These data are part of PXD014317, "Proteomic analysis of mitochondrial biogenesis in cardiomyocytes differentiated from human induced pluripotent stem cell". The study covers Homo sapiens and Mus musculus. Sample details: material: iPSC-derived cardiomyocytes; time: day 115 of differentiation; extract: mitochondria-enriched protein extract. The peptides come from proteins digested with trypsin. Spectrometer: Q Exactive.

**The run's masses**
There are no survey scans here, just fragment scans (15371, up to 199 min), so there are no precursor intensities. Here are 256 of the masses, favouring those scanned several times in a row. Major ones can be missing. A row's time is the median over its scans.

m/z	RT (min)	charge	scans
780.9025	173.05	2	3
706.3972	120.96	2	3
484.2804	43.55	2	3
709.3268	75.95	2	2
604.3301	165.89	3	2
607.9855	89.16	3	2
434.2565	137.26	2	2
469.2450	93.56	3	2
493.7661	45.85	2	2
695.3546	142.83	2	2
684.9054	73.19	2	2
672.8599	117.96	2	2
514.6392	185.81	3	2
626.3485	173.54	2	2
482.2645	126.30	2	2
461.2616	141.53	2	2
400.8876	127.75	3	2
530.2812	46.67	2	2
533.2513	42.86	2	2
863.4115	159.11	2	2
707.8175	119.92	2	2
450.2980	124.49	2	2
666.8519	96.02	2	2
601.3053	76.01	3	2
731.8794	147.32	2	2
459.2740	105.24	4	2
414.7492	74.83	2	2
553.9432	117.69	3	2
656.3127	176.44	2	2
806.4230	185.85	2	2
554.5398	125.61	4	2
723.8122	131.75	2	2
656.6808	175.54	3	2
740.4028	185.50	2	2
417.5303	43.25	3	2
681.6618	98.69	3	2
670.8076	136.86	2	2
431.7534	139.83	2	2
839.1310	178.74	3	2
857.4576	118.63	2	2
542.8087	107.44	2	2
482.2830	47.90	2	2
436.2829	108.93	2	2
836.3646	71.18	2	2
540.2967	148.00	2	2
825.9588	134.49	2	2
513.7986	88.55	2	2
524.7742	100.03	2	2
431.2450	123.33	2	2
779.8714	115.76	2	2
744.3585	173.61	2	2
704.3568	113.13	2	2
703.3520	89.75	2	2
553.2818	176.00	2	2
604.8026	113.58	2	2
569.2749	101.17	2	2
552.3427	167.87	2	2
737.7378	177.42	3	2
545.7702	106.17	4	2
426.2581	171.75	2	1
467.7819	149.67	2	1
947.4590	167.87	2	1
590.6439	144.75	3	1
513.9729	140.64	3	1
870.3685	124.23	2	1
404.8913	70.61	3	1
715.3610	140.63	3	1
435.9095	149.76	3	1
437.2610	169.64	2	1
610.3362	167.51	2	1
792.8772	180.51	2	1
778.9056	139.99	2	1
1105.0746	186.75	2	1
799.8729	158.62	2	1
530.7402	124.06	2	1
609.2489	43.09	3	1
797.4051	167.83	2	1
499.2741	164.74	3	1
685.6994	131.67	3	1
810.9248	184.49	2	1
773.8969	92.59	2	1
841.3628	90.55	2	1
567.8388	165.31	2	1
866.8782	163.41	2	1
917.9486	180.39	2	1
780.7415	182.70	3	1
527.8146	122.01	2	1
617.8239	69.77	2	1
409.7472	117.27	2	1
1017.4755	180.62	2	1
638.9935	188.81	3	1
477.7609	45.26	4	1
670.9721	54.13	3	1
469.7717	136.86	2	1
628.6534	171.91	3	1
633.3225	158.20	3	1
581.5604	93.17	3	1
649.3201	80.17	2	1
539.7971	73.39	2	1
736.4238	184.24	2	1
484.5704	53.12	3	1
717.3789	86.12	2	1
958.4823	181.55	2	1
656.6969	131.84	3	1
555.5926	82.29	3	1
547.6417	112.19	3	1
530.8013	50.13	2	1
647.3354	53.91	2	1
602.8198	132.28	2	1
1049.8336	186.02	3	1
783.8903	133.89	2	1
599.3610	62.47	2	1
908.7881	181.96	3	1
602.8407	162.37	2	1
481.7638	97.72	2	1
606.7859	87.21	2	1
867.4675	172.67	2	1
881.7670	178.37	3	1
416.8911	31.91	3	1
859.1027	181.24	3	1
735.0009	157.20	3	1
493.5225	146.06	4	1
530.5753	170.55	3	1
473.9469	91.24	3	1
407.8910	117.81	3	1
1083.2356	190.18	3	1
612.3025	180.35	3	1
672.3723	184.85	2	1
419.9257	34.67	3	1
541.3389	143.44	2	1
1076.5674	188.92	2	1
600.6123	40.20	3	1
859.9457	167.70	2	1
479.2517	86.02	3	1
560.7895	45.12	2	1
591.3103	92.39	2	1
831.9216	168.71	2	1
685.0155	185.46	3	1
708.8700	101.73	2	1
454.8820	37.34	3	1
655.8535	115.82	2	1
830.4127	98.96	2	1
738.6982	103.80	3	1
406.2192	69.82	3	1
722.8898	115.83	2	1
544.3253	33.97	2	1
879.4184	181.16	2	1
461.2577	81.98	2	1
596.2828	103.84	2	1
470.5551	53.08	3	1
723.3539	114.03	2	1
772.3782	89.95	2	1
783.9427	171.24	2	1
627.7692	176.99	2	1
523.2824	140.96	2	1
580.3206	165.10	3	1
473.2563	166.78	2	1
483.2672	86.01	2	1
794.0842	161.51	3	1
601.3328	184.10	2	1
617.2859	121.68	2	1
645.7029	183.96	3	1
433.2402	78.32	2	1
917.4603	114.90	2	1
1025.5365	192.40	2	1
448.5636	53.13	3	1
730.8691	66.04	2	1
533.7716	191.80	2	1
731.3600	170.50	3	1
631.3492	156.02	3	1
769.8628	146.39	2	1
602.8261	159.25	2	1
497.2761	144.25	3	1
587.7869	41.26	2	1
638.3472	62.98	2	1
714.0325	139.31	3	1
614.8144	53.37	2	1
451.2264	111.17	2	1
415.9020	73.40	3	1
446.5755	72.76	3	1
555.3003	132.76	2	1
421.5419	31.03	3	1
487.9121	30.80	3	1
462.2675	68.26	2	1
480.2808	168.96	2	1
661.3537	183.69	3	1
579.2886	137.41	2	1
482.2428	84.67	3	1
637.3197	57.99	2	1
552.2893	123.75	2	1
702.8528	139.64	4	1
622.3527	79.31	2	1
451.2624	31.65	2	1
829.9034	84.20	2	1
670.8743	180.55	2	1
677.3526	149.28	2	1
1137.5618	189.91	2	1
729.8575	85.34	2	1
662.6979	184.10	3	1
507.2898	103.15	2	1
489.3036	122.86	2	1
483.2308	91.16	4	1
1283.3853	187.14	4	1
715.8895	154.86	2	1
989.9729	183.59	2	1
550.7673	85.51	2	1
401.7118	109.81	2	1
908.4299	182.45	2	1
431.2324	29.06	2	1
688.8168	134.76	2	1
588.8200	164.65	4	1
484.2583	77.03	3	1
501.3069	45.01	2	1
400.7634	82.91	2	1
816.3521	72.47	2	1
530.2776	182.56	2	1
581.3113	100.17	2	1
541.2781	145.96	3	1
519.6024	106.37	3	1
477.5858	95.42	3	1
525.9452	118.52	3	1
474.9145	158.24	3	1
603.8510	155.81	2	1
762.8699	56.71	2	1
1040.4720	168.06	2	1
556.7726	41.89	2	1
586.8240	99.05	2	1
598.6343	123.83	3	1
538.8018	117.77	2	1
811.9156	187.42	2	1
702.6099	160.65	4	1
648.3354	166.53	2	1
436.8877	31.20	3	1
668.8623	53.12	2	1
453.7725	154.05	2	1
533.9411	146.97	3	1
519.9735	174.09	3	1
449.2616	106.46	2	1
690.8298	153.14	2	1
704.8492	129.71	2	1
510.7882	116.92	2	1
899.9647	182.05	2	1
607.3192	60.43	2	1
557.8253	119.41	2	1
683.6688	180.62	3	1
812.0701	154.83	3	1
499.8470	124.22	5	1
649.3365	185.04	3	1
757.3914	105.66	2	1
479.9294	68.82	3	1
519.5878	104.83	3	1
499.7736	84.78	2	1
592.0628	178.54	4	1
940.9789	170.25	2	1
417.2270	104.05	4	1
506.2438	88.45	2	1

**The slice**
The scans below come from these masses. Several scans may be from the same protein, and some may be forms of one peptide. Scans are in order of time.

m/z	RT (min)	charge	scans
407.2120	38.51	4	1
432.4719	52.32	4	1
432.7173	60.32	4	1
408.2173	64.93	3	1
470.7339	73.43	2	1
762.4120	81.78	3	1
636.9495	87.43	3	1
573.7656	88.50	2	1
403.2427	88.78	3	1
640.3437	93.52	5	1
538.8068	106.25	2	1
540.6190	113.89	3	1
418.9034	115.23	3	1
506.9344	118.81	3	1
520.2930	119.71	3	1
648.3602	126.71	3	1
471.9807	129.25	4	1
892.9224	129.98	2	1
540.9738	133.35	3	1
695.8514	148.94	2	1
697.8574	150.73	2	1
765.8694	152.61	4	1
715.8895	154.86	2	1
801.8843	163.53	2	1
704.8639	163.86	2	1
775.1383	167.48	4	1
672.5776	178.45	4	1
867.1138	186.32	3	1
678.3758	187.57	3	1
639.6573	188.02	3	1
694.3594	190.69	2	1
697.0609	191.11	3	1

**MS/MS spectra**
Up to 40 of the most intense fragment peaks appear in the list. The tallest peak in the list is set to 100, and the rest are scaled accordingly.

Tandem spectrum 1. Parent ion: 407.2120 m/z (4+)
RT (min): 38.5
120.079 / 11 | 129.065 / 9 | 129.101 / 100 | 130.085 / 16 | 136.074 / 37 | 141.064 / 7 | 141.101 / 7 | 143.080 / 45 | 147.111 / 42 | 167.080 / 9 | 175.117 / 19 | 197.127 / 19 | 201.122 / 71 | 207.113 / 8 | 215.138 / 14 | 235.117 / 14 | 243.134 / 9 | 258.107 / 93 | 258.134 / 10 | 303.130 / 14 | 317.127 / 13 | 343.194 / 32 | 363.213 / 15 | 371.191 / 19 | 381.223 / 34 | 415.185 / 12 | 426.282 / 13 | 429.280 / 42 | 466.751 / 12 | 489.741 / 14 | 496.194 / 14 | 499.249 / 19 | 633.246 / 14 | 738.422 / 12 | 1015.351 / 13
Suggested sequence: AADLQLEM(ox)TQKPHK
Estimated confidence: secure, 99%
Explained peaks: 129.101: y1-H2O+; 258.107: b3+; 143.080: b2+; 147.111: y1+; 381.223: y3+; 343.194: a4+; 499.249: b5+; 371.191: b4+; 130.085: y1-NH3+; 363.213: y3-H2O+; 738.422: y6+

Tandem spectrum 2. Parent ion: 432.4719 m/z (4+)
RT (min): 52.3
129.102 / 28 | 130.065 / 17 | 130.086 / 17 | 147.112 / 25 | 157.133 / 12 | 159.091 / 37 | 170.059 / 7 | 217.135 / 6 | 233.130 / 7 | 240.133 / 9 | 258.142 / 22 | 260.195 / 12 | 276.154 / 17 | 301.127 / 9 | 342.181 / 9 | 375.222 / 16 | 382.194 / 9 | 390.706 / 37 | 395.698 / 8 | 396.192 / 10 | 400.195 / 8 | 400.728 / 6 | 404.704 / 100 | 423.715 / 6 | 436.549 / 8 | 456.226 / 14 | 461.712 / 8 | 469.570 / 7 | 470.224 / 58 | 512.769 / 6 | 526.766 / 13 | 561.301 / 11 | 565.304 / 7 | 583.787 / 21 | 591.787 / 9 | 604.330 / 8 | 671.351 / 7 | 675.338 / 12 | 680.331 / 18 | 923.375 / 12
Suggested sequence: RKEQEHMINWVEK
Estimated confidence: secure, 99%
Explained peaks: 404.704: b6++; 470.224: b7++; 159.091: Imm-W; 129.102: y1-H2O+; 147.112: y1+; 258.142: y2-H2O+; 583.787: b9++; 276.154: y2+; 130.086: y1-NH3+; 375.222: y3+; 526.766: b8++; 675.338: y5+; 561.301: y4+; 396.192: b6-NH3++; 301.127: NW internal; 395.698: b6-H2O++; 461.712: b7-NH3++; 400.195: NWV internal

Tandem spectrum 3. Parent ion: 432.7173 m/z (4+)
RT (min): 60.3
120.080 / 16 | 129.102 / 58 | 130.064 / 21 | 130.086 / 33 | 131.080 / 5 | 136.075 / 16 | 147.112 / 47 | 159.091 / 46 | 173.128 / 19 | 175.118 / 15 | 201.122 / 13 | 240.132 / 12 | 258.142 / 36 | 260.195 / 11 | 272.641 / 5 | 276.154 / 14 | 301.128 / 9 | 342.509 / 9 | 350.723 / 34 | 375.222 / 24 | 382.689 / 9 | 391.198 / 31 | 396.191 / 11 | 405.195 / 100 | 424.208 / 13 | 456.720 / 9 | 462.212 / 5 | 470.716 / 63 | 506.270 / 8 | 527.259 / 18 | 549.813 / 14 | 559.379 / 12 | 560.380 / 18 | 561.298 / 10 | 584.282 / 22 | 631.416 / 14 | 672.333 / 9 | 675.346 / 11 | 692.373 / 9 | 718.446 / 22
Compared with scan 2, this peptide measures about 0.98 Da heavier. Shared peaks include scan 2's y1+, y2+, y3+, y4+ and y5+. Moved by the same mass, divided by the ion's charge: scan 2's b6++ to 405.195, b7++ to 470.716, b8++ to 527.259, b9++ to 584.282.
Suggested sequence: RKEQ(deam)EHMINWVEK
Estimated confidence: probable, 95%
Explained peaks: 405.195: b6++; 470.716: b7++; 129.102: y1-H2O+; 147.112: y1+; 159.091: Imm-W; 258.142: y2-H2O+; 130.086: y1-NH3+; 375.222: y3+; 584.282: b9++; 527.259: b8++; 276.154: y2+; 675.346: y5+; 396.191: b6-H2O++; 561.298: y4+; 301.128: NW internal; 672.333: b5+; 272.641: y4-NH3++; 462.212: b7-NH3++

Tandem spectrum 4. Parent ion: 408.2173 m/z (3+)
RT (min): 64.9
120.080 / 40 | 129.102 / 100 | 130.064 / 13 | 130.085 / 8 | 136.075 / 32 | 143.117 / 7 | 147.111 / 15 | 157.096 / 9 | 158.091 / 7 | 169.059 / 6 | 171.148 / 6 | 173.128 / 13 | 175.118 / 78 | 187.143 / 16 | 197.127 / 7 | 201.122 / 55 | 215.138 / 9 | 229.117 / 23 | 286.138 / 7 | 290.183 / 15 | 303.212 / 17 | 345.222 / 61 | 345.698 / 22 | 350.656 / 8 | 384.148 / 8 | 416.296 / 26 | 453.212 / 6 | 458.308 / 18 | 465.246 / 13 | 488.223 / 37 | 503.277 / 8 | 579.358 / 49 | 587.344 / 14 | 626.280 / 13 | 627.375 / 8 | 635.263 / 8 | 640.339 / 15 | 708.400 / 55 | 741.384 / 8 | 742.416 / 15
Suggested sequence: QGDTIEYLKR
Estimated confidence: secure, 99%
Explained peaks: 175.118: y1+; 708.400: y5+; 579.358: y4+; 136.075: Imm-Y; 416.296: y3+; 345.698: y5-H2O++; 303.212: y2+; 290.183: y4++; 626.280: b6-H2O+; 384.148: b4-H2O+; 158.091: a2+; 169.059: b2-NH3+

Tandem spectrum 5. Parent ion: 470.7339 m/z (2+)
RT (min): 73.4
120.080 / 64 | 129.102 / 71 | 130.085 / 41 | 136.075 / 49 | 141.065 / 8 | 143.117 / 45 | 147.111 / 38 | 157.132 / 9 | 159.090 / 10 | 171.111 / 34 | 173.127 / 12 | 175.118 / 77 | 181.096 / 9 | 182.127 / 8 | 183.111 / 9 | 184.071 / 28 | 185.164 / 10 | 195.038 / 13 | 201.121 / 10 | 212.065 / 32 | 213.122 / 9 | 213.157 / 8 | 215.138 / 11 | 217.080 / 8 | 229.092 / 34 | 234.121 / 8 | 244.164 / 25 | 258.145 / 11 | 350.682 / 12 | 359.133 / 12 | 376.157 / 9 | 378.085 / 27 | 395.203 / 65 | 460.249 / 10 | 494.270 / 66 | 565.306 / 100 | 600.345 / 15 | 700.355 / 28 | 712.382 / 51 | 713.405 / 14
Suggested sequence: NNFAVGYR
Estimated confidence: secure, 99%
Explained peaks: 565.306: y5+; 175.118: y1+; 494.270: y4+; 395.203: y3+; 120.080: Imm-F; 712.382: y6+; 136.075: Imm-Y; 143.117: AV-CO internal; 171.111: AV internal; 229.092: b2+; 212.065: b2-NH3+; 359.133: b3-NH3+; 376.157: b3+

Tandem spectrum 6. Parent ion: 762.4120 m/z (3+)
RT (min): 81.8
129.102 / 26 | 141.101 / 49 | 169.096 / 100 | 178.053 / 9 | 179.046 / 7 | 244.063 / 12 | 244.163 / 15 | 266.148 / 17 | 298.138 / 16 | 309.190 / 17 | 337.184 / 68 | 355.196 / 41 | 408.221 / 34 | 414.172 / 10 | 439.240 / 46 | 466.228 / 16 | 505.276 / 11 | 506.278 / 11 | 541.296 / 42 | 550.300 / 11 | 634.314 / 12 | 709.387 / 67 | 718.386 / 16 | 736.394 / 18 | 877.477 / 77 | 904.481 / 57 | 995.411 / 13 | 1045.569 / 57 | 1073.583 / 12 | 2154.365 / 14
Suggested sequence: EAAKPAPAPAPAPAPAPAPAPEAPK
Estimated confidence: probable, 90%
Explained peaks: 169.096: PA internal; 877.477: y9+; 337.184: PAPA internal; 709.387: y7+; 904.481: b10+; 1045.569: y11+; 141.101: PA-CO internal; 439.240: y9++; 541.296: y5+; 355.196: y7++; 408.221: b9-H2O++; 129.102: y1-H2O+; 736.394: b8+; 266.148: PAP internal; 718.386: b8-H2O+; 466.228: PAPEA internal; 298.138: APE internal; 244.163: y2+; 505.276: PAPAPA internal; 550.300: b6-H2O+

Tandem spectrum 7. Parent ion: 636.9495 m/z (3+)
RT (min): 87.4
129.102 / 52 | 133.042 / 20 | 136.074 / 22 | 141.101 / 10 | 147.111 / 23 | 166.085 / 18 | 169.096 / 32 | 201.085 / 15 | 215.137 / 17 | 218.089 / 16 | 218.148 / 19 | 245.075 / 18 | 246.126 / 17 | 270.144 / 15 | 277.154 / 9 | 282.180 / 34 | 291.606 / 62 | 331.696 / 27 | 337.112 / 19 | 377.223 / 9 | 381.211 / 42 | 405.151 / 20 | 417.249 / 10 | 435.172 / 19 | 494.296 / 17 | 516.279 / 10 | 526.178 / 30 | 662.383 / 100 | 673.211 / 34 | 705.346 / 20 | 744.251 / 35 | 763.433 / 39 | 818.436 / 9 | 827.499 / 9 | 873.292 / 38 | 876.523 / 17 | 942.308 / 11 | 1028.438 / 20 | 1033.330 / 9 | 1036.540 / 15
Suggested sequence: HNNC(cam)M(ox)AEC(cam)LTPAIYAK
Estimated confidence: secure, 99%
Explained peaks: 662.383: y6+; 129.102: y1-H2O+; 381.211: y3+; 763.433: y7+; 873.292: b7+; 744.251: b6+; 282.180: PAI internal; 673.211: b5+; 169.096: PA internal; 526.178: b4+; 331.696: y6++; 147.111: y1+; 136.074: Imm-Y; 133.042: Imm-C(cam); 218.148: y2+; 337.112: b5++; 494.296: y4+; 876.523: y8+; 215.137: LT internal; 201.085: AE internal; 1036.540: y9+; 270.144: TPA internal; 141.101: PA-CO internal; 516.279: PAIYA internal; 1033.330: b8+; 277.154: IY internal

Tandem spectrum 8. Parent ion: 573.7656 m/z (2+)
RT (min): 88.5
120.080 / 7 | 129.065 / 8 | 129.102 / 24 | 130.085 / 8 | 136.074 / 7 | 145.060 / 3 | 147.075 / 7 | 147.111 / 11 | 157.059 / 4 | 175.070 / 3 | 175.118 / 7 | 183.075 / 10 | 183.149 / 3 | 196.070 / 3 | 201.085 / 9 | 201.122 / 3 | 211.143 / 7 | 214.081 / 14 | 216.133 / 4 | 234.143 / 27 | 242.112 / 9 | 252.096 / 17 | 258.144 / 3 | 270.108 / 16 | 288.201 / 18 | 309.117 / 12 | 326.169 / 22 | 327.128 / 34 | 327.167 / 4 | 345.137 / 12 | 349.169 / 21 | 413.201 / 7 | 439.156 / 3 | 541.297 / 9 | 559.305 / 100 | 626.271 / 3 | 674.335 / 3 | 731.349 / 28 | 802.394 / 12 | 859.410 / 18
Suggested sequence: (ac)-ASSGAGDPLDSK
Estimated confidence: secure, 99%
Explained peaks: 559.305: y5+; 327.128: b4-H2O+; 731.349: y7+; 234.143: y2+; 129.102: y1-H2O+; 326.169: DPL internal; 349.169: y3+; 859.410: y9+; 270.108: b3-H2O+; 802.394: y8+; 345.137: b4+; 147.111: y1+; 183.075: b2-H2O+; 541.297: y5-H2O+; 201.085: b2+; 130.085: y1-NH3+; 129.065: GA internal; 211.143: PL internal; 413.201: PLDS internal; 147.075: SS-CO internal; 157.059: SS-H2O internal; 216.133: y2-H2O+; 674.335: y6+; 175.070: SS internal; 145.060: SG internal; 183.149: PL-CO internal

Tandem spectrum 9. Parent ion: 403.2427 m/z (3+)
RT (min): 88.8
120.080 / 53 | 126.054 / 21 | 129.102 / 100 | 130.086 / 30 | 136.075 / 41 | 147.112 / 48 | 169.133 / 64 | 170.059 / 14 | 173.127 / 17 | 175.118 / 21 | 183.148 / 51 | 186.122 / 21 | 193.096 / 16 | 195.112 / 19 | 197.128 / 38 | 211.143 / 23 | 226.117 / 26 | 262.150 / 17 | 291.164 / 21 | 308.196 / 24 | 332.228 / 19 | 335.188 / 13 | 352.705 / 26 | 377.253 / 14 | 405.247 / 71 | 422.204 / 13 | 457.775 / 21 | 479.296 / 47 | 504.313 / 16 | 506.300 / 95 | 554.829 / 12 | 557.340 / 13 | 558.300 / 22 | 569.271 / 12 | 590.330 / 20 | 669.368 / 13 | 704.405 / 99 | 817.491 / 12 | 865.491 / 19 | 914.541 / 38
Suggested sequence: VPPPLPQFGKK
Estimated confidence: secure, 99%
Explained peaks: 129.102: y1-H2O+; 704.405: y6+; 506.300: y9++; 405.247: PPPL internal; 169.133: a2+; 120.080: Imm-F; 183.148: PL-CO internal; 147.112: y1+; 479.296: y4+; 914.541: y8+; 197.128: b2+; 130.086: y1-NH3+; 226.117: PQ internal; 352.705: y6++; 308.196: PPL internal; 211.143: PL internal; 558.300: PQFGK internal; 186.122: GK internal; 457.775: y8++; 590.330: y5-NH3+; 332.228: y3+; 195.112: PP internal; 504.313: b5+; 817.491: y7+; 554.829: y10++

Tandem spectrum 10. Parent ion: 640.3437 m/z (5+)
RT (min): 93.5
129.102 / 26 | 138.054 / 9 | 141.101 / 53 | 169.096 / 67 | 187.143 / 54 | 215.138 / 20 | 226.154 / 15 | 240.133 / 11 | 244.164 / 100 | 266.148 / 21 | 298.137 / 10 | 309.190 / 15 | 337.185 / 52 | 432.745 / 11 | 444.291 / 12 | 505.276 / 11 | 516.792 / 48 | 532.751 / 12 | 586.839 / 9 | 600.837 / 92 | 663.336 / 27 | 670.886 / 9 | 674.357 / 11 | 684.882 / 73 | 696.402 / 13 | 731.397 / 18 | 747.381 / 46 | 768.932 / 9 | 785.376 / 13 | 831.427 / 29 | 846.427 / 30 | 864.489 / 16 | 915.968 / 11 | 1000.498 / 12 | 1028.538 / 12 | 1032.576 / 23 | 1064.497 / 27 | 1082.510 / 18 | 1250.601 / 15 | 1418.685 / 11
Suggested sequence: KEAAKPAPAPAPAPAPAPAPAPEAPKEPAFDPK
Estimated confidence: probable, 90%
Explained peaks: 244.164: y2+; 600.837: b13++; 684.882: b15++; 169.096: PA internal; 141.101: PA-CO internal; 337.185: PAPA internal; 516.792: b11++; 747.381: y14++; 831.427: y16++; 663.336: y12++; 129.102: y1-H2O+; 1032.576: b11+; 266.148: PAP internal; 864.489: b9+; 226.154: y2-H2O+; 785.376: y7-H2O+; 696.402: b7+; 1028.538: y9+; 240.133: b2-H2O+; 432.745: b9++; 505.276: PAPAPA internal; 298.137: APE internal; 768.932: b17++

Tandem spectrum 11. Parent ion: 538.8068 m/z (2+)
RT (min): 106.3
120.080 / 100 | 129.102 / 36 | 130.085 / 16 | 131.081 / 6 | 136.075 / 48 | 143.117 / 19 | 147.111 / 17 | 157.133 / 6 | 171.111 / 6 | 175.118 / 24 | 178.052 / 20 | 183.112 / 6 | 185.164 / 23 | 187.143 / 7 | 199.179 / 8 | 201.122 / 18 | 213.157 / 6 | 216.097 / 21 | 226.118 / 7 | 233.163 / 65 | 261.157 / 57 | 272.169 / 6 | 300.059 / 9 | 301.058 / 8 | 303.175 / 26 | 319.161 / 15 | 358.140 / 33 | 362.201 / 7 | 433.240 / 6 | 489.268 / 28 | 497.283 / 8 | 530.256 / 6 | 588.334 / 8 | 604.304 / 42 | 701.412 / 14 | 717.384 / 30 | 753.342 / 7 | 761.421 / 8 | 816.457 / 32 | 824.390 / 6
Suggested sequence: FLVIGNAGTGK
Estimated confidence: secure, 99%
Explained peaks: 120.080: Imm-F; 233.163: a2+; 261.157: b2+; 604.304: y7+; 129.102: y1-H2O+; 816.457: y9+; 717.384: y8+; 185.164: LV-CO internal; 216.097: GTG internal; 143.117: IG-CO internal; 147.111: y1+; 130.085: y1-NH3+; 362.201: y4+; 530.256: y6-NH3+; 213.157: LV internal; 433.240: y5+; 171.111: IG internal

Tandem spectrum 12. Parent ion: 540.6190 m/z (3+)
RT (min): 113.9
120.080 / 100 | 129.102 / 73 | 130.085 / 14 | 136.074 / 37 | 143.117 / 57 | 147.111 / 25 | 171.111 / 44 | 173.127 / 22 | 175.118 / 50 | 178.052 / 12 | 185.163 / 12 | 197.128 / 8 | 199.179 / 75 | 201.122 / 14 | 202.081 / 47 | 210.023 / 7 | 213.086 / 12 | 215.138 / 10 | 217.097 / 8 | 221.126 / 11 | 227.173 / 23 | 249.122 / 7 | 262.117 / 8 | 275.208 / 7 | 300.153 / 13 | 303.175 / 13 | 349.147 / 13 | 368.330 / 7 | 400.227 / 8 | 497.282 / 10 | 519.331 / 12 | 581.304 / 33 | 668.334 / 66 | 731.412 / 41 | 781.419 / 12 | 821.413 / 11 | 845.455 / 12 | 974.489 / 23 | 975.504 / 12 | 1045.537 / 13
Suggested sequence: ILSNFAENPDMLKK
Estimated confidence: secure, 99%
Explained peaks: 120.080: Imm-F; 199.179: a2+; 129.102: y1-H2O+; 731.412: y6+; 147.111: y1+; 227.173: b2+; 974.489: y8+; 130.085: y1-NH3+; 1045.537: y9+; 845.455: y7+; 519.331: y4+; 275.208: y2+

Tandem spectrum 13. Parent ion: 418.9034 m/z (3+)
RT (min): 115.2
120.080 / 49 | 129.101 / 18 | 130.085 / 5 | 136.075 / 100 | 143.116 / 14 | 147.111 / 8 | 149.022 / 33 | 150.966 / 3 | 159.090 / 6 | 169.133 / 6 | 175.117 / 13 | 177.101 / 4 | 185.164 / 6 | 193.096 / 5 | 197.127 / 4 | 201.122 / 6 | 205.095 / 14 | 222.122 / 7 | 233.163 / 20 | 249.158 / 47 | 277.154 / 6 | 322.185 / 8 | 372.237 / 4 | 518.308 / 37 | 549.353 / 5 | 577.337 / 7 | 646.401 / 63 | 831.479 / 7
Suggested sequence: YLFGQPVFRK
Estimated confidence: secure, 98%
Explained peaks: 136.075: Imm-Y; 646.401: y5+; 120.080: Imm-F; 249.158: a2+; 129.101: y1-H2O+; 205.095: FG internal; 147.111: y1+; 831.479: y7+; 277.154: b2+; 169.133: PV-CO internal; 130.085: y1-NH3+; 549.353: y4+; 177.101: FG-CO internal; 197.127: PV internal

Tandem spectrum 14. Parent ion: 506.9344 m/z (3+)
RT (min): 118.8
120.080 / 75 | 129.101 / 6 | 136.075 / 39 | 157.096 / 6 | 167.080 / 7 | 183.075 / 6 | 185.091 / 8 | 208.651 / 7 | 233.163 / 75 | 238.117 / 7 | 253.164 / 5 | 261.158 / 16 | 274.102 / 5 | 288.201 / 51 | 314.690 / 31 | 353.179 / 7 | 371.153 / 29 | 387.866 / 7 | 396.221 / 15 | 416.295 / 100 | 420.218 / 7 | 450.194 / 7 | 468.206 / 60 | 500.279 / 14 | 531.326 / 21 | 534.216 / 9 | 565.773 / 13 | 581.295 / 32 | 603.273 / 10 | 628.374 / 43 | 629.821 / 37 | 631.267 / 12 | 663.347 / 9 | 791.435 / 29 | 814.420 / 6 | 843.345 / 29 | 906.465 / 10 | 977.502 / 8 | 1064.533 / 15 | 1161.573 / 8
Suggested sequence: LFPPSADYPDLRK
Estimated confidence: secure, 99%
Explained peaks: 416.295: y3+; 120.080: Imm-F; 233.163: a2+; 468.206: PPSAD internal; 628.374: y5+; 136.075: Imm-Y; 629.821: y11++; 581.295: y10++; 314.690: y5++; 371.153: PSAD internal; 791.435: y6+; 531.326: y4+; 261.158: b2+; 396.221: y6++; 1064.533: y9+; 631.267: PPSADY internal; 906.465: y7+; 534.216: PSADY internal; 1161.573: y10+; 185.091: PS internal; 977.502: y8+; 353.179: PPSA internal; 387.866: y10+++; 167.080: PS-H2O internal; 420.218: y11+++; 208.651: y3++; 157.096: PS-CO internal; 129.101: y1-H2O+; 274.102: SAD internal

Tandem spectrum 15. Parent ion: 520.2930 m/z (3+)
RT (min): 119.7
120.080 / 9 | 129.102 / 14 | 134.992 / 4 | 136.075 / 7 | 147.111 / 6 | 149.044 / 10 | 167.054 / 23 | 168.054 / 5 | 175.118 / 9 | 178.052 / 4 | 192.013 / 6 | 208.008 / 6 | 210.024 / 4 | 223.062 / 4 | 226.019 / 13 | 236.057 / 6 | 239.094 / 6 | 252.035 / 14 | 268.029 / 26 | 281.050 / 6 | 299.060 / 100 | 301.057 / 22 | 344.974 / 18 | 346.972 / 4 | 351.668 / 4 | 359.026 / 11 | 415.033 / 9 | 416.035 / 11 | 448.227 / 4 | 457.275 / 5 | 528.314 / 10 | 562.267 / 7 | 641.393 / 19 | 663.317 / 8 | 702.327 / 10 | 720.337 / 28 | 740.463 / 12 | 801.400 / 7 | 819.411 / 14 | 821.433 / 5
Suggested sequence: KTNLALVVGTNSWR
Estimated confidence: secure, 99%
Explained peaks: 720.337: y6+; 641.393: b6+; 819.411: y7+; 740.463: b7+; 702.327: y6-H2O+; 528.314: b5+; 175.118: y1+; 663.317: y5+; 562.267: y4+; 801.400: y7-H2O+; 457.275: b4+; 448.227: y3+; 351.668: y6-H2O++

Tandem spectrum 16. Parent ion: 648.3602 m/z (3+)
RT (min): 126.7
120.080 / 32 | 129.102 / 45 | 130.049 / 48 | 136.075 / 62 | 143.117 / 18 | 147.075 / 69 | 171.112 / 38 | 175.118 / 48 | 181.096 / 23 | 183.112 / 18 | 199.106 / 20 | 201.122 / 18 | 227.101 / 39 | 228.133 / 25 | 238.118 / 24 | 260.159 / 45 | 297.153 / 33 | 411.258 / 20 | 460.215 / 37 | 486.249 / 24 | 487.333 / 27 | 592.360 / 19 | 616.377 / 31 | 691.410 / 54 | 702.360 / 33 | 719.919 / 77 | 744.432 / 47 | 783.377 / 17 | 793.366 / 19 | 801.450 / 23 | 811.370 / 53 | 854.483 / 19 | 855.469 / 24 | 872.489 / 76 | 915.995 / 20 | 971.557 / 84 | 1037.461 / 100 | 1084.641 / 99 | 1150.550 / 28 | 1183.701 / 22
Suggested sequence: LGGNYGPTVLVQQEALKR
Estimated confidence: secure, 99%
Explained peaks: 1084.641: y9+; 971.557: y8+; 719.919: y13++; 872.489: y7+; 136.075: Imm-Y; 691.410: y12++; 175.118: y1+; 744.432: y6+; 171.112: b2+; 616.377: y5+; 487.333: y4+; 228.133: b3+; 855.469: y7-NH3+; 801.450: y14++; 181.096: PT-H2O internal; 1183.701: y10+; 411.258: PTVL internal; 199.106: PT internal; 592.360: y10++; 854.483: y7-H2O+; 201.122: TV internal; 183.112: TV-H2O internal; 143.117: a2+

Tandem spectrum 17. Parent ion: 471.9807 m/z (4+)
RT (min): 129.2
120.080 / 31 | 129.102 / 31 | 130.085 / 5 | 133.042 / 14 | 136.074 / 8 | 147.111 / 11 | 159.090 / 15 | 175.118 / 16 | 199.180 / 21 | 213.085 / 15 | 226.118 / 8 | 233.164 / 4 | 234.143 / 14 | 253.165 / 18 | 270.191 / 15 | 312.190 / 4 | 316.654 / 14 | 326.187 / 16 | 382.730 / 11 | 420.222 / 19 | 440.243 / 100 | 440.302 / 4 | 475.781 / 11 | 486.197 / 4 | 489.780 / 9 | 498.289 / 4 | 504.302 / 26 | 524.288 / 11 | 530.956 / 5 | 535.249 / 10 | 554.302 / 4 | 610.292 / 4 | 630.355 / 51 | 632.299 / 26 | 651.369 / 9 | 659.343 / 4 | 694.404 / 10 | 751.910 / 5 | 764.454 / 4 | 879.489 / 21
Suggested sequence: LRPHFLDVC(cam)DPDWSK
Estimated confidence: secure, 99%
Explained peaks: 440.243: b7++; 120.080: Imm-F; 129.102: y1-H2O+; 632.299: y5+; 504.302: b4+; 420.222: y3+; 253.165: b2-NH3+; 175.118: b3-H2O++; 326.187: b5++; 213.085: DP internal; 270.191: b2+; 159.090: Imm-W; 316.654: y5++; 234.143: y2+; 133.042: Imm-C(cam); 382.730: b6++; 147.111: y1+; 535.249: y4+; 489.780: b8++; 651.369: b5+; 130.085: y1-NH3+; 610.292: PHFLD internal; 764.454: b6+; 486.197: PDWS internal

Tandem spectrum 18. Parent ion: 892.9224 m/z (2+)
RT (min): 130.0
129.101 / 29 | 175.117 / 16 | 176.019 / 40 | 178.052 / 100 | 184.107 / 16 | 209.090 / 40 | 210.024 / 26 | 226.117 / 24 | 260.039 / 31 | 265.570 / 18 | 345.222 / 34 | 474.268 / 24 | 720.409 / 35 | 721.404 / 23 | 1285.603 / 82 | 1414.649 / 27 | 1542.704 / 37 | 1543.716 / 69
Suggested sequence: NKEQGTYEDFVEGLR
Estimated confidence: probable, 90%
Explained peaks: 1285.603: y11+; 1543.716: y13+ isotope; 1542.704: y13+; 720.409: y6+; 345.222: y3+; 226.117: b2-NH3+; 474.268: y4+; 175.117: y1+

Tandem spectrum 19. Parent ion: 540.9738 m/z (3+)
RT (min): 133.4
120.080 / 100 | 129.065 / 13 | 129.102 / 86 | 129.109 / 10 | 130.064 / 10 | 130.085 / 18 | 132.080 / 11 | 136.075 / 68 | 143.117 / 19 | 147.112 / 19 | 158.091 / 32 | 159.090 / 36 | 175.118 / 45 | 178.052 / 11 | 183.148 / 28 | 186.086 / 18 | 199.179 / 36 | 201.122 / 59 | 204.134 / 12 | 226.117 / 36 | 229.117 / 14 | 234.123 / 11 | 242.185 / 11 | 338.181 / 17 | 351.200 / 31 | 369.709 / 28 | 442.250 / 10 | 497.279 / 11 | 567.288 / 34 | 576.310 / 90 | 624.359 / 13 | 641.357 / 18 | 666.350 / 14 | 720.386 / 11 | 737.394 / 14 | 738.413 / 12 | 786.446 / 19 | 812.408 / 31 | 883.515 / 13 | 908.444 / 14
Suggested sequence: GQDIKVPPPLPQFGK
Estimated confidence: secure, 99%
Explained peaks: 120.080: Imm-F; 576.310: y5+; 129.102: y1-H2O+; 158.091: a2+; 351.200: y3+; 369.709: b7++; 786.446: y7+; 147.112: y1+; 186.086: b2+; 641.357: b6+; 130.085: y1-NH3+; 204.134: y2+; 738.413: b7+; 442.250: y8++

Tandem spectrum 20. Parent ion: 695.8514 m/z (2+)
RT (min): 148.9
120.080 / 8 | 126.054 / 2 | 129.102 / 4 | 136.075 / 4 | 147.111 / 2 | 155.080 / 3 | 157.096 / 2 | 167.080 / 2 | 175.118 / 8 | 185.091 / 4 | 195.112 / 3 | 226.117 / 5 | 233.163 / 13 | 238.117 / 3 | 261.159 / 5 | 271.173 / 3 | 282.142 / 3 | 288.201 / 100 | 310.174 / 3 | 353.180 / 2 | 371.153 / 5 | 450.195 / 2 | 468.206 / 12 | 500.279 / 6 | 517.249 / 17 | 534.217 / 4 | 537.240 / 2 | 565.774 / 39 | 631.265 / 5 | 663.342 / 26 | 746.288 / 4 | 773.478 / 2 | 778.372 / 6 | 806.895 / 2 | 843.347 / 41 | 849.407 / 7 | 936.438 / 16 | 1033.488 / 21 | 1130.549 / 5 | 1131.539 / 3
Relative to scan 14, the neutral mass is about 128.09 Da lighter. Shared peaks include scan 14's b2+. Moved by the same mass: scan 14's y3+ to 288.201 (y2+ here), y5+ to 500.279 (y4+ here), y6+ to 663.342 (y5+ here), y7+ to 778.372 (y6+ here), y8+ to 849.407 (y7+ here).
Suggested sequence: LFPPSADYPDLR
Estimated confidence: secure, 99%
Explained peaks: 288.201: y2+; 565.774: y10++; 663.342: y5+; 1033.488: y9+; 517.249: y9++; 936.438: y8+; 233.163: a2+; 468.206: PPSAD internal; 120.080: Imm-F; 175.118: y1+; 849.407: y7+; 500.279: y4+; 778.372: y6+; 371.153: PSAD internal; 631.265: PPSADY internal; 1130.549: y10+; 261.159: b2+; 185.091: PS internal; 136.075: Imm-Y; 534.217: PSADY internal; 271.173: y2-NH3+; 195.112: PP internal; 282.142: PPS internal; 167.080: PS-H2O internal; 353.180: PPSA internal; 157.096: PS-CO internal

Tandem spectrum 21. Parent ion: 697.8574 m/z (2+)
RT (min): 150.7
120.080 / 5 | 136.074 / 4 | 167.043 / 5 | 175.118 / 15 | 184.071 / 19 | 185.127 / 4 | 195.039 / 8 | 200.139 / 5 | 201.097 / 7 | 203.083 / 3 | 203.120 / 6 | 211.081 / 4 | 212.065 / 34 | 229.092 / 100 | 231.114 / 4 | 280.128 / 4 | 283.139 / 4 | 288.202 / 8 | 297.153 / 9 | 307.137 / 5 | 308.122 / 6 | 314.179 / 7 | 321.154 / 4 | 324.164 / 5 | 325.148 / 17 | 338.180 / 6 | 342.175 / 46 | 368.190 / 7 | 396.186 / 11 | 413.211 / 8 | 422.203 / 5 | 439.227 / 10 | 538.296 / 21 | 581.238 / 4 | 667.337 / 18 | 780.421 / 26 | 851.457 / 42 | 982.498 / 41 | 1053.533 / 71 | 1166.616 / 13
Suggested sequence: NNIAMALEVTYR
Estimated confidence: secure, 99%
Explained peaks: 229.092: b2+; 1053.533: y9+; 342.175: b3+; 851.457: y7+; 982.498: y8+; 212.065: b2-NH3+; 780.421: y6+; 538.296: y4+; 667.337: y5+; 325.148: b3-NH3+; 175.118: y1+; 1166.616: y10+; 396.186: b4-NH3+; 439.227: y3+; 413.211: b4+; 201.097: a2+; 314.179: a3+; 338.180: y2+; 422.203: y3-NH3+; 324.164: b3-H2O+; 185.127: IA internal; 211.081: b2-H2O+; 136.074: Imm-Y; 321.154: y2-NH3+; 203.083: AM internal

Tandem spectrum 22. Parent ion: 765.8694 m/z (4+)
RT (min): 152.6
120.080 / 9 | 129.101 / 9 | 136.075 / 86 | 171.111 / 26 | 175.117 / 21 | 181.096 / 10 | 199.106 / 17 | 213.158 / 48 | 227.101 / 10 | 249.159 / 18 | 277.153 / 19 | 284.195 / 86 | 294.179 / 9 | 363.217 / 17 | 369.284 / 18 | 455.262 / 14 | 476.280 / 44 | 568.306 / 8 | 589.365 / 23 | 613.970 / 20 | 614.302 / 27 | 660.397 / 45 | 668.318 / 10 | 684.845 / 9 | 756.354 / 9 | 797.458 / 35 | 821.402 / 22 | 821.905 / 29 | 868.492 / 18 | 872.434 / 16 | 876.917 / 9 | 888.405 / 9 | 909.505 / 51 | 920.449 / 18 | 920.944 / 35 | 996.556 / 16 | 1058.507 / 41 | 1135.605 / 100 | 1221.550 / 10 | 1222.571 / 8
Suggested sequence: SC(cam)LGHLGYLGYPTLC(cam)EQDQAHAITVTR
Estimated confidence: secure, 99%
Explained peaks: 136.075: Imm-Y; 660.397: y6+; 476.280: y4+; 1058.507: b10+; 797.458: y7+; 920.944: y16++ isotope; 821.905: y14++ isotope; 614.302: y16+++ isotope; 171.111: LG internal; 589.365: y5+; 821.402: y14++; 175.117: y1+; 613.970: y16+++; 277.153: YL internal; 920.449: y16++; 249.159: YL-CO internal; 868.492: y8+; 199.106: PT internal; 996.556: y9+; 181.096: PT-H2O internal; 668.318: b6+; 1221.550: b11+; 756.354: y13-NH3++; 684.845: y12++; 888.405: b8+

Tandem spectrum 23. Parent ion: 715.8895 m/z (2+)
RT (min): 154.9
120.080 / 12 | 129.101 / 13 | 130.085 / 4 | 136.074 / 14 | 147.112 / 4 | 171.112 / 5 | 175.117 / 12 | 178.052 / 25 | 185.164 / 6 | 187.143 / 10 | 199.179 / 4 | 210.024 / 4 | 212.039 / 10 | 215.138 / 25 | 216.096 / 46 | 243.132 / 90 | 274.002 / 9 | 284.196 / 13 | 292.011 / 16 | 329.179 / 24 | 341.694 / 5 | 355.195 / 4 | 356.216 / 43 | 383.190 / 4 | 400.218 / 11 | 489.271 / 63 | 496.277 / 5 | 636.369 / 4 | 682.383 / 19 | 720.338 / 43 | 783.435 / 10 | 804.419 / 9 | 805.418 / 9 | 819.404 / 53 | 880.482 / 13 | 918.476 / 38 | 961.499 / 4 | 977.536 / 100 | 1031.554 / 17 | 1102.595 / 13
Relative to scan 15, the neutral mass is about 128.09 Da lighter. Shared peaks include scan 15's y1+, y6+ and y7+. Shifted by that mass: that scan's b4+ to 329.179 (b3+ here), b5+ to 400.218 (b4+ here).
Suggested sequence: TNLALVVGTNSWR
Estimated confidence: secure, 99%
Explained peaks: 819.404: y7+; 216.096: b2+; 720.338: y6+; 918.476: y8+; 329.179: b3+; 1031.554: y9+; 1102.595: y10+; 284.196: ALV internal; 175.117: y1+; 400.218: b4+; 496.277: b5-NH3+; 383.190: b4-NH3+

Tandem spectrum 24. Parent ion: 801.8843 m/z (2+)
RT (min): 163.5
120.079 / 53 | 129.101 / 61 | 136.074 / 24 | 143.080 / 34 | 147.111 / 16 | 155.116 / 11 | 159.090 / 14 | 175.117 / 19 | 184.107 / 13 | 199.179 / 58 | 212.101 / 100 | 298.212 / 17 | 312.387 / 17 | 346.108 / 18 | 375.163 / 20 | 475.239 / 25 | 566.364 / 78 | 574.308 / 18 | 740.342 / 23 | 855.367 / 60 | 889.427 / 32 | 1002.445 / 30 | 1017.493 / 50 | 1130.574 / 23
Suggested sequence: AAADGSLQWEVGGWR
Estimated confidence: secure, 99%
Explained peaks: 1017.493: y8+; 143.080: b2+; 889.427: y7+; 475.239: y4+; 1130.574: y9+; 175.117: y1+; 574.308: y5+; 159.090: Imm-W

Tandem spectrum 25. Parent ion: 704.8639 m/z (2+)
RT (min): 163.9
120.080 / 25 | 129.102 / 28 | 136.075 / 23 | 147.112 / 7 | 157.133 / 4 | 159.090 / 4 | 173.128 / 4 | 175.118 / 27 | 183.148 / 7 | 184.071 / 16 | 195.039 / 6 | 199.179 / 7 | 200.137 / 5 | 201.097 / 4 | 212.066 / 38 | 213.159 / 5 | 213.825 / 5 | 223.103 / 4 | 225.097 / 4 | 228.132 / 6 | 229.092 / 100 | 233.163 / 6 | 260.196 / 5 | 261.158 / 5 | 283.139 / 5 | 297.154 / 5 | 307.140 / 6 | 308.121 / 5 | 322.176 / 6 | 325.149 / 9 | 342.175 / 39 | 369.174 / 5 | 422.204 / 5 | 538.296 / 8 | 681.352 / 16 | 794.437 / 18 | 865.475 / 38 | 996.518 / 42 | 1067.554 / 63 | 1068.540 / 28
Compared with scan 21, this peptide measures about 14.01 Da heavier. The peaks in common include that scan's b2+, b3+, y1+ and y4+. Moved by the same mass: scan 21's y5+ to 681.352, y6+ to 794.437, y7+ to 865.475, y8+ to 996.518, y9+ to 1067.554.
Suggested sequence: NNIAMALE(me)VTYR
Estimated confidence: probable, 90%
Explained peaks: 229.092: b2+; 1067.554: y9+; 996.518: y8+; 342.175: b3+; 865.475: y7+; 212.066: b2-NH3+; 175.118: y1+; 136.075: Imm-Y; 794.437: y6+; 681.352: y5+; 325.149: b3-NH3+; 538.296: y4+; 228.132: NI internal; 422.204: y3-NH3+; 200.137: NI-CO internal; 201.097: a2+

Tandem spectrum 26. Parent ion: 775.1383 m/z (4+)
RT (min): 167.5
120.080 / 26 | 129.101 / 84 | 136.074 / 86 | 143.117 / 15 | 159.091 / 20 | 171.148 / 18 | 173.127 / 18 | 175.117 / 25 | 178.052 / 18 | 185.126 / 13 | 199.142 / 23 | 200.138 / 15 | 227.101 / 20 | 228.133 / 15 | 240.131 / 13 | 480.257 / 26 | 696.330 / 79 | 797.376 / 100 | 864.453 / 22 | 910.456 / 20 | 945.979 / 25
Suggested sequence: AKPEPDILEEEKIYAYPSNITSETGFR
Estimated confidence: uncertain, 60%
Explained peaks: 797.376: y7+; 136.074: Imm-Y; 696.330: y6+; 480.257: y4+; 120.080: Imm-F; 175.117: y1+; 910.456: y8+; 227.101: PE internal; 200.138: b2+; 228.133: NI internal

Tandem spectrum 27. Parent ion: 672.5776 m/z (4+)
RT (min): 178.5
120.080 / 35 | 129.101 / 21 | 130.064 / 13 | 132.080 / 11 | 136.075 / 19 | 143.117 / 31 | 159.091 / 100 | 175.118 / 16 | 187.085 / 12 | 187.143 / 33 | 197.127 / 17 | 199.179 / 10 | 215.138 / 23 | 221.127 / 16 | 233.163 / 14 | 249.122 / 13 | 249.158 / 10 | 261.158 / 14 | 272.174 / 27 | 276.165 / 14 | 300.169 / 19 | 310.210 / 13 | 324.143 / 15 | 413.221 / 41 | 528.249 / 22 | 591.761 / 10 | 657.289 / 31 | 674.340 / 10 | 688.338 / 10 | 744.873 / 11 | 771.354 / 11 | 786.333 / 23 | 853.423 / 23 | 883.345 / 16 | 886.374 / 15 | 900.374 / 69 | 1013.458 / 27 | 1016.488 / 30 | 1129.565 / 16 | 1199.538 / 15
Suggested sequence: GIWHNYDKTFLIWINEEDHTR
Estimated confidence: secure, 99%
Explained peaks: 159.091: Imm-W; 900.374: y7+; 413.221: y3+; 120.080: Imm-F; 143.117: a2+; 657.289: y5+; 272.174: IW-CO internal; 1013.458: y8+; 786.333: y6+; 528.249: y4+; 300.169: IW internal; 136.075: Imm-Y; 221.127: TF-CO internal; 883.345: y7-NH3+; 175.118: y1+; 1199.538: y9+; 886.374: b7+; 324.143: WH internal; 233.163: FL-CO internal; 276.165: y2+; 261.158: FL internal; 249.122: TF internal; 744.873: b12++; 771.354: b6+; 591.761: y9-NH3++; 688.338: b11++

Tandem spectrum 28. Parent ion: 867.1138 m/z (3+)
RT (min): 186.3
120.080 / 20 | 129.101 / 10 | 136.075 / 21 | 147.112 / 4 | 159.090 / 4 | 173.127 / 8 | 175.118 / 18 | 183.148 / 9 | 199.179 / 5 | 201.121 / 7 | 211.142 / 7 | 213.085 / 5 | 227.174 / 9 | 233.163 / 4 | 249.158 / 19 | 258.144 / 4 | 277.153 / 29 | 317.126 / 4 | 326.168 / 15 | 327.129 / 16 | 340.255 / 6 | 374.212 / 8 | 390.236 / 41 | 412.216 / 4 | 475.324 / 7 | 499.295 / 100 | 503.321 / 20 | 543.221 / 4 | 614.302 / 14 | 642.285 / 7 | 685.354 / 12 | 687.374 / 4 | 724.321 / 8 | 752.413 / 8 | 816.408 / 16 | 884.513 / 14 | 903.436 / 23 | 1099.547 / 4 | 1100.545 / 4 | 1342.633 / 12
Suggested sequence: LYILLPLDC(cam)GVPDNLSMADPNIR
Estimated confidence: probable, 90%
Explained peaks: 499.295: y4+; 390.236: b3+; 277.153: b2+; 903.436: y8+; 136.075: Imm-Y; 503.321: b4+; 249.158: a2+; 175.118: y1+; 327.129: PDN internal; 326.168: PLD internal; 685.354: y6+; 1342.633: y12+; 227.174: IL internal; 183.148: LP-CO internal; 173.127: LS-CO internal; 475.324: a4+; 201.121: LS internal; 211.142: LP internal; 642.285: PLDC(cam)GV internal; 340.255: ILL internal; 213.085: PD internal; 199.179: IL-CO internal; 317.126: C(cam)GV internal; 543.221: PLDC(cam)G internal

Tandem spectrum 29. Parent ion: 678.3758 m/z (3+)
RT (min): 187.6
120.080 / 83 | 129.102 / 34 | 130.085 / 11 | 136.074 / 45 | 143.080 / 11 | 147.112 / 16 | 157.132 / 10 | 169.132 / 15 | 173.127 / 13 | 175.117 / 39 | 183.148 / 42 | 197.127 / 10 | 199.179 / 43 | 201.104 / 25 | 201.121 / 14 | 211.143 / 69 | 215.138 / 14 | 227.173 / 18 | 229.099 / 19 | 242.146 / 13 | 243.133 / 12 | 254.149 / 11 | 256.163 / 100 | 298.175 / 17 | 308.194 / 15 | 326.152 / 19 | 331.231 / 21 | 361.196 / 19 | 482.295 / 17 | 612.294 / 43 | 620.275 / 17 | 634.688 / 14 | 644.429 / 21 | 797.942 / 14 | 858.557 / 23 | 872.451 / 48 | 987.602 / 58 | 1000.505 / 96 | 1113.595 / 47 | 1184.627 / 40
Suggested sequence: MPPLPVTLALGAFLNHWR
Estimated confidence: secure, 99%
Explained peaks: 1000.505: y8+; 120.080: Imm-F; 211.143: PL internal; 872.451: y6+; 1113.595: y9+; 612.294: y4+; 183.148: PL-CO internal; 1184.627: y10+; 175.117: y1+; 201.104: a2+; 361.196: y2+; 229.099: b2+; 326.152: b3+; 482.295: PVTLA internal; 298.175: PVT internal; 308.194: PPL internal; 169.132: PV-CO internal; 215.138: TL internal; 797.942: y14++; 201.121: VT internal; 173.127: VT-CO internal; 197.127: PV internal

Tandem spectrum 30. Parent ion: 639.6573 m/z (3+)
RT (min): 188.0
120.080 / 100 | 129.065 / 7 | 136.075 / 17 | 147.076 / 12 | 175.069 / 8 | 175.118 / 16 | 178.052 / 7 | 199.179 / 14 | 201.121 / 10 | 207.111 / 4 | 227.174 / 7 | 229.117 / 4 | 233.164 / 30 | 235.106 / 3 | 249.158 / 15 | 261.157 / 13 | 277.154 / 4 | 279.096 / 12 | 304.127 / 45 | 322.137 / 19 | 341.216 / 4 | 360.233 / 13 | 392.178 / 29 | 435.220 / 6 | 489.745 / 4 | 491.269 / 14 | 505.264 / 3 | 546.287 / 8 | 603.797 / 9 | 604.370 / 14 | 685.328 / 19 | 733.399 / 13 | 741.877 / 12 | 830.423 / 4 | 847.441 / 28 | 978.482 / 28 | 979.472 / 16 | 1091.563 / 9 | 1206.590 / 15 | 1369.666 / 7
Suggested sequence: SSFIIYDIMNELMGKR
Estimated confidence: secure, 99%
Explained peaks: 120.080: Imm-F; 304.127: b3-H2O+; 233.164: FI-CO internal; 392.178: IYD internal; 847.441: y7+; 978.482: y8+; 322.137: b3+; 685.328: y11++; 136.075: Imm-Y; 175.118: y1+; 1206.590: y10+; 249.158: IY-CO internal; 199.179: II-CO internal; 491.269: y4+; 733.399: y6+; 360.233: y3+; 261.157: FI internal; 147.076: a2+; 279.096: YD internal; 741.877: y12++; 201.121: DI-CO internal; 1091.563: y9+; 603.797: y10++; 175.069: b2+; 546.287: y9++; 227.174: II internal; 1369.666: y11+; 435.220: b4+; 830.423: y7-NH3+; 207.111: SF-CO internal; 489.745: y8++; 277.154: IY internal; 229.117: DI internal; 505.264: IIYD internal; 235.106: SF internal

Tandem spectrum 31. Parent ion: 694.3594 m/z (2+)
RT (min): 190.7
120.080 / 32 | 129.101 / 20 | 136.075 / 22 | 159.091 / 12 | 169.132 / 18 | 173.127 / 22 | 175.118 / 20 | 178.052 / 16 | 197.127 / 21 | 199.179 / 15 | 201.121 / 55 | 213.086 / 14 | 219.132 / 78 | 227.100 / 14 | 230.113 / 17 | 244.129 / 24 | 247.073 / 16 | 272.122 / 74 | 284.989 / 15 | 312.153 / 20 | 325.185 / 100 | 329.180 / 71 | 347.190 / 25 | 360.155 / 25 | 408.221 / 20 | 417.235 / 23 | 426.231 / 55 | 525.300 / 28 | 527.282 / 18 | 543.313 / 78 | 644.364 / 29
Suggested sequence: DGVMDLLTPVQTV
Estimated confidence: probable, 90%
Explained peaks: 325.185: PVQ internal; 219.132: y2+; 543.313: y5+; 272.122: b3+; 329.180: y3-H2O+; 426.231: TPVQ internal; 201.121: y2-H2O+; 644.364: y6+; 525.300: y5-H2O+; 360.155: MDL internal; 347.190: y3+; 244.129: a3+; 197.127: PV internal; 169.132: PV-CO internal; 230.113: QT internal; 247.073: MD internal

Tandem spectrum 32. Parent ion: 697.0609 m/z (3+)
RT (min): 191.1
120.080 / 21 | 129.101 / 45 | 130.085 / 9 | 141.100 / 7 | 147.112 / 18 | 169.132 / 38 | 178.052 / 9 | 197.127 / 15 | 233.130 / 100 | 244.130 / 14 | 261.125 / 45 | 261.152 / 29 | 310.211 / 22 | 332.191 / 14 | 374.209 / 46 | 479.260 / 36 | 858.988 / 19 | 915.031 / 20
Suggested sequence: M(ox)LLVDELRDAVLLLFANK
Estimated confidence: probable, 90%
Explained peaks: 233.130: a2+; 374.209: b3+; 261.125: b2+; 129.101: y1-H2O+; 479.260: y4+; 261.152: y2+; 310.211: b3-CH4SO+; 120.080: Imm-F; 915.031: y16++; 147.112: y1+; 197.127: b2-CH4SO+; 332.191: y3+; 244.130: y2-NH3+; 130.085: y1-NH3+

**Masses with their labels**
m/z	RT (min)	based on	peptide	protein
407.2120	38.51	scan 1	AADLQLEM(ox)TQKPHK	BCAT2
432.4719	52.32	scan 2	RKEQEHMINWVEK	ATP5PB
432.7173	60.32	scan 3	RKEQ(deam)EHMINWVEK	ATP5PB
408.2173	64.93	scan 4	QGDTIEYLKR	TMEM192
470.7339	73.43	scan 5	NNFAVGYR	VDAC2
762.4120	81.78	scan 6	EAAKPAPAPAPAPAPAPAPAPEAPK	MYL4
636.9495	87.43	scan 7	HNNC(cam)M(ox)AEC(cam)LTPAIYAK	CKMT2
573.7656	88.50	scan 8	(ac)-ASSGAGDPLDSK	COA3
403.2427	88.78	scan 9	VPPPLPQFGKK	CKMT2
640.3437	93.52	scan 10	KEAAKPAPAPAPAPAPAPAPAPEAPKEPAFDPK	MYL4
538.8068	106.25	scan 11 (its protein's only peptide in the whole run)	FLVIGNAGTGK	RAB4A (rests on one peptide)
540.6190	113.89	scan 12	ILSNFAENPDMLKK	ARMCX2
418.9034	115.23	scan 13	YLFGQPVFRK	SLC8A1
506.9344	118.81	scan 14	LFPPSADYPDLRK	CKMT2
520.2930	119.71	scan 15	KTNLALVVGTNSWR	SLC8A1
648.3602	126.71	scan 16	LGGNYGPTVLVQQEALKR	BCAT2
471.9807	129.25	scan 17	LRPHFLDVC(cam)DPDWSK	PLPP1
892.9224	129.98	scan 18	NKEQGTYEDFVEGLR	MYL4
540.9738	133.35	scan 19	GQDIKVPPPLPQFGK	CKMT2
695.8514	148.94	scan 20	LFPPSADYPDLR	CKMT2
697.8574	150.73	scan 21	NNIAMALEVTYR	ATP5PB
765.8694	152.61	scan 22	SC(cam)LGHLGYLGYPTLC(cam)EQDQAHAITVTR	RHOT2
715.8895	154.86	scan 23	TNLALVVGTNSWR	SLC8A1
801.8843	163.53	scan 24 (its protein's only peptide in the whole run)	AAADGSLQWEVGGWR	RUSF1 (rests on one peptide)
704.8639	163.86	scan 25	NNIAMALE(me)VTYR	ATP5PB
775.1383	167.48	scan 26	AKPEPDILEEEKIYAYPSNITSETGFR (uncertain)	TMEM192, if the peptide is right
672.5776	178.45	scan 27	GIWHNYDKTFLIWINEEDHTR	CKMT2
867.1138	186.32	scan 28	LYILLPLDC(cam)GVPDNLSMADPNIR	STING1
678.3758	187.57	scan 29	MPPLPVTLALGAFLNHWR	TOMM40L
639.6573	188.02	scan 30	SSFIIYDIMNELMGKR	PTCD3
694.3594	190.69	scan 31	DGVMDLLTPVQTV	PARS2
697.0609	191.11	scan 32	M(ox)LLVDELRDAVLLLFANK	ARF4

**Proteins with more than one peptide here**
- Scans 1 and 16: 2 peptides of Branched-chain-amino-acid aminotransferase, mitochondrial (BCAT2, O15382). These scans cover residues 34-47 and 230-247 of its 392 residues.
- Scans 2, 3, 21 and 25: 2 peptides of ATP synthase peripheral stalk subunit b, mitochondrial (ATP5PB, P24539). These scans cover residues 172-183 and 209-221 of its 256 residues.
- Scans 6, 10 and 18: 3 peptides of Myosin light chain 4 (MYL4, P12829). These scans cover residues 10-42 and 126-140 of its 197 residues.
- Scans 7, 9, 14, 19, 20 and 27: 6 peptides of Creatine kinase S-type, mitochondrial (CKMT2, P17540). These scans cover residues 47-75, 250-270 and 404-419 of its 419 residues.
- Scans 13, 15 and 23: 3 peptides of Sodium/calcium exchanger 1 (SLC8A1, P32418). These scans cover residues 654-663 and 732-745 of its 973 residues.